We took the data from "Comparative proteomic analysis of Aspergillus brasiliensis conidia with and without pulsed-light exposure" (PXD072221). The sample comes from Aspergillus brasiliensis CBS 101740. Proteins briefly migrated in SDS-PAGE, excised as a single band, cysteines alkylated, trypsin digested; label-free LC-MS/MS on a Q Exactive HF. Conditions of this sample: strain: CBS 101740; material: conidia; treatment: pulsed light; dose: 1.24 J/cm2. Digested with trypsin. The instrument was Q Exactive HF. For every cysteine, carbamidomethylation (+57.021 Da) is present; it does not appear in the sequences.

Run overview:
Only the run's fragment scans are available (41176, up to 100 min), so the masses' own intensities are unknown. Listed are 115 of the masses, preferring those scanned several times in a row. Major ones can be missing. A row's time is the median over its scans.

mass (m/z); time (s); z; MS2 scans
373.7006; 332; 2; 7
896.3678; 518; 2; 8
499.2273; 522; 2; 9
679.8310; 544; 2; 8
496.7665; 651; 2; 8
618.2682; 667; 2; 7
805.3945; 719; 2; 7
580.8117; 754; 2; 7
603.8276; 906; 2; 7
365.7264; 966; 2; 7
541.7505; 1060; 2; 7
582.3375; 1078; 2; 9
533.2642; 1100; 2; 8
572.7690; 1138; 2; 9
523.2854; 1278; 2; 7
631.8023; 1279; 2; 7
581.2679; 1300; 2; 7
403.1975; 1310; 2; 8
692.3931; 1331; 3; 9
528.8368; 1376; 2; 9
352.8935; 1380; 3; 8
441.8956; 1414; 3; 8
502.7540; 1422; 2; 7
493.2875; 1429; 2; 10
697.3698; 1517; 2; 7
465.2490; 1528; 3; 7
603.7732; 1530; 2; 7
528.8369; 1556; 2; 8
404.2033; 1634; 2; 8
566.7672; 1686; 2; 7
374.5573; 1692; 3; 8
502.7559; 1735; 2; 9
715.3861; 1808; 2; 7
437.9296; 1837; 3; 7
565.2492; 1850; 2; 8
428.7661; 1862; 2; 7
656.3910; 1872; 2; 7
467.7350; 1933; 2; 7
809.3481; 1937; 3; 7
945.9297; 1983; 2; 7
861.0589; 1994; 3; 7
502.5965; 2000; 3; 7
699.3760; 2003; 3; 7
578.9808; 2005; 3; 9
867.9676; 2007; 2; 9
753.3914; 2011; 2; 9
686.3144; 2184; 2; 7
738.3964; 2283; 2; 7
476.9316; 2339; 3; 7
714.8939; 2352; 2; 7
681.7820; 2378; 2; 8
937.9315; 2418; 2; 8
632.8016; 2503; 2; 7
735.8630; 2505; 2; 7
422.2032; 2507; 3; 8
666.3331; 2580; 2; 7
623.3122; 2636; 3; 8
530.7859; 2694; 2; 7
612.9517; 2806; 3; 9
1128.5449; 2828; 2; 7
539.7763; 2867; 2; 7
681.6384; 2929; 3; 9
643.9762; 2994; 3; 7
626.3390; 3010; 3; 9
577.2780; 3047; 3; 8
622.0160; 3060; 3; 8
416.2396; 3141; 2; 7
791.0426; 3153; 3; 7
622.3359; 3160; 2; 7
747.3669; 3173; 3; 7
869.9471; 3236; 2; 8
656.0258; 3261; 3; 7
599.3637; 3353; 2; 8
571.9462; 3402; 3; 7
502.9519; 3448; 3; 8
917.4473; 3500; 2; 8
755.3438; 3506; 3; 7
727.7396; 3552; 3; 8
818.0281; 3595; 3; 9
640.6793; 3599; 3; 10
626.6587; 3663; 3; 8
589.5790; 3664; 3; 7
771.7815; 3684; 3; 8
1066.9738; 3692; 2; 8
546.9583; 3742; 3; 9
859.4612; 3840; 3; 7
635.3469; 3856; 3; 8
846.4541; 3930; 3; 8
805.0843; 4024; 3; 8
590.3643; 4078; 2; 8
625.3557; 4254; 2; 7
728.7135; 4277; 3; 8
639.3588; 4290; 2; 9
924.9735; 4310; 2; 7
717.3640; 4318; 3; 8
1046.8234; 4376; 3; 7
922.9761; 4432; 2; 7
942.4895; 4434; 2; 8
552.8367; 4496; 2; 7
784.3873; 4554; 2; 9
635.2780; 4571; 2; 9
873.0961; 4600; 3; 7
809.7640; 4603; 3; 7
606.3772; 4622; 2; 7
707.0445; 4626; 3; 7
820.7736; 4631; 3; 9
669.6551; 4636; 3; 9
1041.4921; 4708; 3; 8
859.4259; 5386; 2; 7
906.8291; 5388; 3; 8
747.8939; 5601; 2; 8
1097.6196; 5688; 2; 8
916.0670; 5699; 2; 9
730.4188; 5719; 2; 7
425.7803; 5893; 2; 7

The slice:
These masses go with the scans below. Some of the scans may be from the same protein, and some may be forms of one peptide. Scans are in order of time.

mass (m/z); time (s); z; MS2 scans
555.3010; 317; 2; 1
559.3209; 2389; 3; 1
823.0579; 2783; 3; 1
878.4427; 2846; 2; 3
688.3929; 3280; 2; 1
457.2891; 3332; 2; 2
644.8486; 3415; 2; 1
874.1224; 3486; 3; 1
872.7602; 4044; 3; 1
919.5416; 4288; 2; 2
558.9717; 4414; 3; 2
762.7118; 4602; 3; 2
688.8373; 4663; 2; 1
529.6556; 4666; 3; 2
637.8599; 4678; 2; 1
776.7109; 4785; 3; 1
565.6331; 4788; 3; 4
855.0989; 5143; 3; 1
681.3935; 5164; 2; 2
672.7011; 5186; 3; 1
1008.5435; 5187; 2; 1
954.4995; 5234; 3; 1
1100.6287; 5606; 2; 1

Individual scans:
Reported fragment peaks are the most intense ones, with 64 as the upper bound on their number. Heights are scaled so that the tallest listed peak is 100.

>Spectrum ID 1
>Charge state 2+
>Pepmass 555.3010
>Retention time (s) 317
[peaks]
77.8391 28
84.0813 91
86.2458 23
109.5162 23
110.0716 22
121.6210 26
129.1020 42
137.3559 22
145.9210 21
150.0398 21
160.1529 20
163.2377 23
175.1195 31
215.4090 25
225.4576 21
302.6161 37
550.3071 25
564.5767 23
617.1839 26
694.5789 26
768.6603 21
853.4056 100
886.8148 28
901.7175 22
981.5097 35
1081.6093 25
Leading candidate: KKGETLYDR
Match probability: 0.90
Assignments:
853.4056  y_7
84.0813  imm. K-NH3
981.5097  y_8
175.1195  y_1

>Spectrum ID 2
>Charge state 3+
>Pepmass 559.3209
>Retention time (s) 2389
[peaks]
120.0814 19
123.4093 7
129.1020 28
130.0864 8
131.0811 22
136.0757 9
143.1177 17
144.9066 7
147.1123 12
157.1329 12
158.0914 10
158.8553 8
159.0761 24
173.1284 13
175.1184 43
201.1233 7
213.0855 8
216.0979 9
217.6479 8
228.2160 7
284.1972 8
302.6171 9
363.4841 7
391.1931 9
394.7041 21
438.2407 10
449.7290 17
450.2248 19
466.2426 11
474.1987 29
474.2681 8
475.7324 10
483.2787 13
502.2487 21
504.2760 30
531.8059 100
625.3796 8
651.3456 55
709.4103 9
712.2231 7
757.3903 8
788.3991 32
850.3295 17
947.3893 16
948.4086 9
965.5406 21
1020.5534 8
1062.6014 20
Leading candidate: SATGLLAPPDKSLLHR
Match probability: 0.90
Assignments:
531.8059  y_9^2+
175.1184  y_1
159.0761  b_2
131.0811  a_2
1062.6014  y_9
483.2787  y_8^2+
158.0914  y_1-NH3
625.3796  y_5
284.1972  internal GLL

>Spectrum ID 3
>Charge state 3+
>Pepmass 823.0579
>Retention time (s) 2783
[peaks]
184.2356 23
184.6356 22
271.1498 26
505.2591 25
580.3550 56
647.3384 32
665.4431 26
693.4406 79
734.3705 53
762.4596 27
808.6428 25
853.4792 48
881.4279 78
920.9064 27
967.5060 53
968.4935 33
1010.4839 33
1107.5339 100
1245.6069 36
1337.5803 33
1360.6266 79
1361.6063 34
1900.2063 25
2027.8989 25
Leading candidate: GGRPIVICNYDDPEFSAAQTEK
Match probability: 0.99
Assignments:
1107.5339  y_10
1360.6266  b_12
693.4406  b_7
881.4279  y_8
580.3550  b_6
734.3705  y_7
967.5060  b_9
853.4792  b_8
1245.6069  b_11
1337.5803  y_12
1010.4839  y_9
647.3384  y_6
271.1498  b_3
665.4431  a_7
505.2591  y_4

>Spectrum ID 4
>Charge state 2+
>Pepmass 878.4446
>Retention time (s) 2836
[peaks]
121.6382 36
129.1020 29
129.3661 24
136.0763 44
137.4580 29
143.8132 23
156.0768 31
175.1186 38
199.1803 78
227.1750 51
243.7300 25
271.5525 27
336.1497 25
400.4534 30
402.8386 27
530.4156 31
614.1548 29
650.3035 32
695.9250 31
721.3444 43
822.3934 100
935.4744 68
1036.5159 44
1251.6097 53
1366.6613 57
Leading candidate: ILYDTNTLTATSTGER
Match probability: 0.99
Assignments:
822.3934  y_8
199.1803  a_2
935.4744  y_9
1251.6097  y_12
227.1750  b_2
1036.5159  y_10
136.0763  imm. Y
721.3444  y_7
175.1186  y_1
650.3035  y_6

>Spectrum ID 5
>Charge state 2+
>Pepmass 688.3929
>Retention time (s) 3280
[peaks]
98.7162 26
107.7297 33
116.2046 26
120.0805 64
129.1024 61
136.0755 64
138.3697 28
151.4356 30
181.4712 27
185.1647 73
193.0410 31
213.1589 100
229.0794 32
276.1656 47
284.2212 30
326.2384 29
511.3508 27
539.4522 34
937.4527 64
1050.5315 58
Leading candidate: IVIISTTGLSDTR
Match probability: 0.90
Assignments:
213.1589  b_2
185.1647  a_2
937.4527  y_9
1050.5315  y_10
276.1656  y_2
326.2384  b_3

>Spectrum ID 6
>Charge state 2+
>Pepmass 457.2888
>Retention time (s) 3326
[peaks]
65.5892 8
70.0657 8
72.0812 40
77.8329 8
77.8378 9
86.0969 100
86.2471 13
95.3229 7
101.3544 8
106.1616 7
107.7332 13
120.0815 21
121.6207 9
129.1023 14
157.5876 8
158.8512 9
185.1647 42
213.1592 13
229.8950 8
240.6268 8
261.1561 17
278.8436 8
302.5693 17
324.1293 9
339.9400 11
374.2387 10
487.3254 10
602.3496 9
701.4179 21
Leading candidate: VIVDLLGGK
Match probability: 0.99
Assignments:
86.0969  imm. L/I
185.1647  a_2
72.0812  imm. V
701.4179  y_7
261.1561  y_3
129.1023  y_1-H2O
213.1592  b_2
487.3254  y_5
374.2387  y_4
602.3496  y_6

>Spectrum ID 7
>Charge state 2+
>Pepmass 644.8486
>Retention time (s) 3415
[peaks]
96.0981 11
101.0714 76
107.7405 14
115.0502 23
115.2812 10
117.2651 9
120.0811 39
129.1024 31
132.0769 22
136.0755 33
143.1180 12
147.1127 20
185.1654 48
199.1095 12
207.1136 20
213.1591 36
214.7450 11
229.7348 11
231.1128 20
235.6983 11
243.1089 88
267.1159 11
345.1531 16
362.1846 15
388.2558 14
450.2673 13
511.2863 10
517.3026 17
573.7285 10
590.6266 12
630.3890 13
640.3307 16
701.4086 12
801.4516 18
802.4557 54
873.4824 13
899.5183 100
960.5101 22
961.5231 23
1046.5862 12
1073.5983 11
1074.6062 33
Leading candidate: GGQFPTALEGALK
Match probability: 0.99
Assignments:
899.5183  y_9
243.1089  b_3
101.0714  imm. Q
120.0811  imm. F
129.1024  y_1-H2O
115.0502  b_2
147.1127  y_1
517.3026  y_5
388.2558  y_4
630.3890  y_6
450.2673  y_9^2+
199.1095  internal PT
1046.5862  y_10

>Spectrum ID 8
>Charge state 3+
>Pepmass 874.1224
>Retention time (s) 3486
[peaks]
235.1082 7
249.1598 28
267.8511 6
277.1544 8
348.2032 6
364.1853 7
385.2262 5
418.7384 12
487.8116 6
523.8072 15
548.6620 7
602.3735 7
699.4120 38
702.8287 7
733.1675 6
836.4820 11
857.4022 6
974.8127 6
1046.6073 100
Leading candidate: unidentified

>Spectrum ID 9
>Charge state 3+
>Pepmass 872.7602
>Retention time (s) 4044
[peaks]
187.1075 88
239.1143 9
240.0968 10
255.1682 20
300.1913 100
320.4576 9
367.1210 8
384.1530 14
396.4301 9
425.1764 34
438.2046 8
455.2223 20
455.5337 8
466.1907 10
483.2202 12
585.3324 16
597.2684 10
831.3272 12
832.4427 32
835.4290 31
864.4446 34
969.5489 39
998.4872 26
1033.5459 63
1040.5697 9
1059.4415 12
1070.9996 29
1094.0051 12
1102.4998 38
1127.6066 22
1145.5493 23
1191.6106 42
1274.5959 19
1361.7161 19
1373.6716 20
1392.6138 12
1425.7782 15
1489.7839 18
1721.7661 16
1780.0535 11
Leading candidate: SVLLPGDN(deam)INSMVEFYSYTSHIK as its M+1 isotope
Match probability: 0.45
Alternative assignments: SVLLPGDNIN(deam)SMVEFYSYTSHIK as its M+1 isotope (confidence 0.40)
Assignments (best match):
300.1913  b_3
187.1075  b_2
835.4290  y_7
998.4872  y_8
1145.5493  y_9
1373.6716  y_11
1274.5959  y_10
585.3324  y_5

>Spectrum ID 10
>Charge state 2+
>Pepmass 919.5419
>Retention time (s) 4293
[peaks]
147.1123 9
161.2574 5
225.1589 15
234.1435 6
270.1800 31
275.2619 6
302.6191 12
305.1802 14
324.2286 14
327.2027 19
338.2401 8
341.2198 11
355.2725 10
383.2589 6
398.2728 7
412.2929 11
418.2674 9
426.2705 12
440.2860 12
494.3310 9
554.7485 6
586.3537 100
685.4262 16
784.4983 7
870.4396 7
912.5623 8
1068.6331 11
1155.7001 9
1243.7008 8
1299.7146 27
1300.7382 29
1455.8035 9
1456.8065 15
Leading candidate: VGLIGVGSSGVQVVPAIASK
Match probability: 0.99
Assignments:
586.3537  y_6
270.1800  b_3
1299.7146  y_14
327.2027  internal VQV
685.4262  y_7
1456.8065  y_16 13C
305.1802  y_3
440.2860  b_5
426.2705  internal VQVV
412.2929  a_5
1068.6331  y_11
341.2198  internal GLIG
1455.8035  y_16
147.1123  y_1
418.2674  y_4
912.5623  y_9
784.4983  y_8
383.2589  b_4
234.1435  y_2

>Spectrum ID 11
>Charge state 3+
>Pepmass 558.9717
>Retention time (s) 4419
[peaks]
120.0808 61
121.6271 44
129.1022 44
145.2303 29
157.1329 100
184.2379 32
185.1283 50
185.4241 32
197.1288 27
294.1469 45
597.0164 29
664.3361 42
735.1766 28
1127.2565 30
Leading candidate: AIQTIELELQEIM(ox)K
Match probability: 0.60
Assignments:
157.1329  a_2
185.1283  b_2
294.1469  y_2
129.1022  y_1-H2O
664.3361  y_5

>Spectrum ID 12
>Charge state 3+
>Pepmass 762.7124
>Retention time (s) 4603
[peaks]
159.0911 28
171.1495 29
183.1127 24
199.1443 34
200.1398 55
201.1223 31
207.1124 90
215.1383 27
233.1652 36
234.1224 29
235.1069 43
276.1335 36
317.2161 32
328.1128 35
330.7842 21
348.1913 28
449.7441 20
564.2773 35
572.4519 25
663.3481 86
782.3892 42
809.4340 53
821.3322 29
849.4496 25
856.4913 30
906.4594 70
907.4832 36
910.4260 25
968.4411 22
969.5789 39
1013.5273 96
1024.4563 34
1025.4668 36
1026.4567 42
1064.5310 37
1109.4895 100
Leading candidate: WTFHPLPDDISAGSVVSCLGK
Match probability: 0.90
Assignments:
1109.4895  b_9
663.3481  y_6
906.4594  y_9
782.3892  b_6
1064.5310  y_11
564.2773  y_5
328.1128  internal PDD
317.2161  y_3
159.0911  imm. W
849.4496  y_8

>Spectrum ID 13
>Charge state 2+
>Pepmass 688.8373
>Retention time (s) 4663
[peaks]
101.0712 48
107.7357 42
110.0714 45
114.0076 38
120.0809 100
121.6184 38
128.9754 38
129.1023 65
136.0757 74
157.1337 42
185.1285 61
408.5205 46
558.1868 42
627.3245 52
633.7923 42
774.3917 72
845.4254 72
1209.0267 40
Leading candidate: IAAM(ox)EAFASFFR
Match probability: 0.90
Assignments:
120.0809  imm. F
845.4254  y_7
774.3917  y_6
185.1285  b_2
627.3245  y_5
157.1337  a_2

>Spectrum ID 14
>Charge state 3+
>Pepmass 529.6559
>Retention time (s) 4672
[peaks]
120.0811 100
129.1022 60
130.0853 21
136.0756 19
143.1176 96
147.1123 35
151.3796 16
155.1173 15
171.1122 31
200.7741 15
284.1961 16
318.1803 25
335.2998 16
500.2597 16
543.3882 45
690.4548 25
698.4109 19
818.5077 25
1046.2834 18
Leading candidate: AVVKELEGAFGLLIK
Match probability: 0.90
Assignments:
120.0811  imm. F
143.1176  a_2
129.1022  y_1-H2O
543.3882  y_5
147.1123  y_1
171.1122  b_2
690.4548  y_6
818.5077  y_8
318.1803  internal FGL
130.0853  y_1-NH3
284.1961  internal GLL

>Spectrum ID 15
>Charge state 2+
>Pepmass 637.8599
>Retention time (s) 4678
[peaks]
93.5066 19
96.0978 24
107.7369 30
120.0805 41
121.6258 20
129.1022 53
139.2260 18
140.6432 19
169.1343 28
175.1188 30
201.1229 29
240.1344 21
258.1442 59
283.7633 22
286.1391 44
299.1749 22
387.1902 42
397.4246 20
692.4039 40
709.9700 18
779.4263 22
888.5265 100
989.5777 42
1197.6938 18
Leading candidate: (ac)-SGVTPVAVYALR
Match probability: 0.90
Assignments:
888.5265  y_8
258.1442  a_3
286.1391  b_3
989.5777  y_9
387.1902  b_4
692.4039  y_6
175.1188  y_1
201.1229  internal VT

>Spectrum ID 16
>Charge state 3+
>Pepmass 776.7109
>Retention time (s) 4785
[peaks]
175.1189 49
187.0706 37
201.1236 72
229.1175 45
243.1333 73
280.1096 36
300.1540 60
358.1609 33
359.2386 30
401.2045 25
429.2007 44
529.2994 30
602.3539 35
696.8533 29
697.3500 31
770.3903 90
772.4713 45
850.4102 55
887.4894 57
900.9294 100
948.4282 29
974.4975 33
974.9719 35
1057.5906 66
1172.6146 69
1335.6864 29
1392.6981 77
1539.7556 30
Leading candidate: ADIEVTCFGYDGIDAVKDALR
Match probability: 0.99
Assignments:
900.9294  y_16^2+
770.3903  y_14^2+
1392.6981  y_13
243.1333  internal IE
201.1236  internal VT
1172.6146  y_11
1057.5906  y_10
300.1540  b_3
887.4894  y_8
850.4102  y_15^2+
175.1189  y_1
229.1175  internal DI
772.4713  y_7
429.2007  b_4
187.0706  b_2
602.3539  y_5
358.1609  internal DIE
697.3500  y_13^2+ 13C
529.2994  y_10^2+
359.2386  y_3
1539.7556  y_14
1335.6864  y_12
696.8533  y_13^2+
401.2045  a_4

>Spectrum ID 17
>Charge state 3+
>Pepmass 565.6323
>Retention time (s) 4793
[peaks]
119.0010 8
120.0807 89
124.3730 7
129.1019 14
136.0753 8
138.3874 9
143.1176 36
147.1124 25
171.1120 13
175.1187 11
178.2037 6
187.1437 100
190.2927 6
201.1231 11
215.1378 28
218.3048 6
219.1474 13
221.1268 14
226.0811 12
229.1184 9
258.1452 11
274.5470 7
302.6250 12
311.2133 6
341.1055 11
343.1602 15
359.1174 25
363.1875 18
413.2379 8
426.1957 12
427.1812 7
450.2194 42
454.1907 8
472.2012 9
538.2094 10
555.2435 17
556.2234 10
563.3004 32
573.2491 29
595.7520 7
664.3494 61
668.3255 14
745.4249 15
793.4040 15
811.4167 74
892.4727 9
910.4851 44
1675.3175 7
Leading candidate: no peptide assigned

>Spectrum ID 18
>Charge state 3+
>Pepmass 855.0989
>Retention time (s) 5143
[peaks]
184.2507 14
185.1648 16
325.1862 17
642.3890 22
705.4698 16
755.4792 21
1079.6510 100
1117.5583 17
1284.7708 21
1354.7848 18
Leading candidate: TGPNCYLGCSVAGFPNLLTVLGPR
Match probability: 0.60
Assignments:
1079.6510  y_10
642.3890  y_6
755.4792  y_7
1354.7848  y_13
325.1862  internal PNL

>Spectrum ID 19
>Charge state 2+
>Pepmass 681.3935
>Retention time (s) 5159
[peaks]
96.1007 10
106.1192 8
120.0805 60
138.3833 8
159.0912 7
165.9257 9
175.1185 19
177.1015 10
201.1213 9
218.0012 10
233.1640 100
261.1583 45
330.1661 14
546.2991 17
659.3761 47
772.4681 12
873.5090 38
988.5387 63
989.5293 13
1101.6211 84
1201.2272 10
Leading candidate: FILDTILNGLSR
Match probability: 0.99
Assignments:
233.1640  a_2
1101.6211  y_10
988.5387  y_9
120.0805  imm. F
659.3761  y_6
261.1583  b_2
873.5090  y_8
175.1185  y_1
546.2991  y_5
330.1661  internal LDT
772.4681  y_7
201.1213  internal LS

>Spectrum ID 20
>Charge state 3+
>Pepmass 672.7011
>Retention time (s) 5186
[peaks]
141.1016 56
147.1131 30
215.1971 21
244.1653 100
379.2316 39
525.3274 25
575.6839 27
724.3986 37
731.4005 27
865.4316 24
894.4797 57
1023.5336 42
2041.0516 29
Leading candidate: APPLPFTIADVYLM(ox)NIPK
Match probability: 0.90
Assignments:
244.1653  y_2
894.4797  y_7
141.1016  a_2
1023.5336  b_10
379.2316  b_4
724.3986  b_7
147.1131  y_1
731.4005  y_6

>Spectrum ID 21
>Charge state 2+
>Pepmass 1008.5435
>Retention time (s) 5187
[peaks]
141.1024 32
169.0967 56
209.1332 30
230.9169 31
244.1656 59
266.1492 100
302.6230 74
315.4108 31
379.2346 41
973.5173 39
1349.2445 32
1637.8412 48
Leading candidate: APPLPFTIADVYLM(ox)NIPK
Match probability: 0.60
Assignments:
266.1492  b_3
244.1656  y_2
169.0967  b_2
1637.8412  y_14
379.2346  b_4
141.1024  a_2

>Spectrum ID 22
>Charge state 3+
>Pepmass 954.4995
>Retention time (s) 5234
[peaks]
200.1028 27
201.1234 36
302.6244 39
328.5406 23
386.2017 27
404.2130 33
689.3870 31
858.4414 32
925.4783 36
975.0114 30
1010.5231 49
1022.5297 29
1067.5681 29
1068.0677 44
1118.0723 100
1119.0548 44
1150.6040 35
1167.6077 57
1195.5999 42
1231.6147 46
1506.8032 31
Leading candidate: LSAQQVTNAVTEIEGGIKDAFATIQEK
Match probability: 0.90
Assignments:
1118.0723  y_21^2+
1167.6077  y_22^2+
1010.5231  y_19^2+
1068.0677  y_20^2+ 13C
925.4783  y_17^2+
201.1234  b_2
1150.6040  y_10
404.2130  y_3
1506.8032  y_14
689.3870  y_6
975.0114  y_18^2+
1022.5297  y_9
1067.5681  y_20^2+
200.1028  internal AQ
386.2017  y_3-H2O

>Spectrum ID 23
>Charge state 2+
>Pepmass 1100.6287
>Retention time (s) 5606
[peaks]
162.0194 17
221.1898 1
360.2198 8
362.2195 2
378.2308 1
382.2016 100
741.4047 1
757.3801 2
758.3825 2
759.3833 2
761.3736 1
Leading candidate: AIGIQM(ox)LEEAIQRIEARIK as its M+2 isotope
Match probability: 0.45
Assignments: -

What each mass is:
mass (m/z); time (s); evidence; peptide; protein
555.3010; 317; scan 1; KKGETLYDR; FAD/NAD(P)-binding domain-containing protein (A0A1L9U6X5)
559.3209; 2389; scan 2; SATGLLAPPDKSLLHR; glutamine--fructose-6-phosphate transaminase (isomerizing) (A0A1L9UGQ4)
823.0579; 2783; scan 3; GGRPIVICNYDDPEFSAAQTEK; glutamine--fructose-6-phosphate transaminase (isomerizing) (A0A1L9UGQ4)
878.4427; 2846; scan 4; ILYDTNTLTATSTGER; Uncharacterized protein (A0A1L9U1N3)
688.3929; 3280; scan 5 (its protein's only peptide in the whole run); IVIISTTGLSDTR; NAD(P)-binding domain-containing protein (A0A1L9U2F5) (rests on one peptide)
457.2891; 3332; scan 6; VIVDLLGGK; Gelsolin-like domain-containing protein (A0A1L9UKH8)
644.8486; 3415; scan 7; GGQFPTALEGALK; glutamine--fructose-6-phosphate transaminase (isomerizing) (A0A1L9UGQ4)
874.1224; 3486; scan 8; no label; -
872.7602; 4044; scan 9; SVLLPGDN(deam)INSMVEFYSYTSHIK as its M+1 isotope (uncertain); Uncharacterized protein (A0A1L9U1N3)
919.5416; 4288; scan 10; VGLIGVGSSGVQVVPAIASK; FAD/NAD(P)-binding domain-containing protein (A0A1L9U6X5)
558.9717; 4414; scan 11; AIQTIELELQEIM(ox)K (uncertain); glutamine--fructose-6-phosphate transaminase (isomerizing) (A0A1L9UGQ4), if the peptide is right
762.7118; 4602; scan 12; WTFHPLPDDISAGSVVSCLGK; Uncharacterized protein (A0A1L9U1N3)
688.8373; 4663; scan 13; IAAM(ox)EAFASFFR; Importin N-terminal domain-containing protein (A0A1L9UGB0)
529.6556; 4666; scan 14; AVVKELEGAFGLLIK; glutamine--fructose-6-phosphate transaminase (isomerizing) (A0A1L9UGQ4)
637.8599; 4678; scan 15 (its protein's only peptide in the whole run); (ac)-SGVTPVAVYALR; FK506-binding protein (A0A1L9V1Y0) (rests on one peptide)
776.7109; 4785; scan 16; ADIEVTCFGYDGIDAVKDALR; Eukaryotic translation initiation factor 2 subunit alpha (A0A1L9UW80)
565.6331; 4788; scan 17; no label; -
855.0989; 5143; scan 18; TGPNCYLGCSVAGFPNLLTVLGPR (uncertain); FAD/NAD(P)-binding domain-containing protein (A0A1L9U6X5), if the peptide is right
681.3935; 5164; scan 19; FILDTILNGLSR; glutamine--fructose-6-phosphate transaminase (isomerizing) (A0A1L9UGQ4)
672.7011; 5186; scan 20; APPLPFTIADVYLM(ox)NIPK; Uncharacterized protein (A0A1L9U1N3)
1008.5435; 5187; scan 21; APPLPFTIADVYLM(ox)NIPK (uncertain); Uncharacterized protein (A0A1L9U1N3), if the peptide is right
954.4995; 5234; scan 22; LSAQQVTNAVTEIEGGIKDAFATIQEK; Uncharacterized protein (A0A1L9U1N3)
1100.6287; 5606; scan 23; AIGIQM(ox)LEEAIQRIEARIK as its M+2 isotope (only a guess); Eukaryotic translation initiation factor 2 subunit alpha (A0A1L9UW80), if the peptide is right

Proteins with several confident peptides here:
- Scans 1 and 10: 2 peptides of FAD/NAD(P)-binding domain-containing protein (ASPBRDRAFT_136090, A0A1L9U6X5). These scans cover residues 178-197 and 395-403 of its 548 residues. Scan 18 may belong here too.
- Scans 2, 3, 7, 14 and 19: 5 peptides of glutamine--fructose-6-phosphate transaminase (isomerizing) (ASPBRDRAFT_208488, A0A1L9UGQ4). These scans cover residues 18-29, 166-180, 236-251, 559-571 and 626-647 of its 694 residues. Scan 11 may belong here too.
- Scans 4, 9, 12, 20 and 22: 5 peptides of Uncharacterized protein (ASPBRDRAFT_201675, A0A1L9U1N3). These scans cover residues 145-162, 195-215, 313-328, 409-431 and 697-723 of its 1143 residues. Scan 21 may belong here too.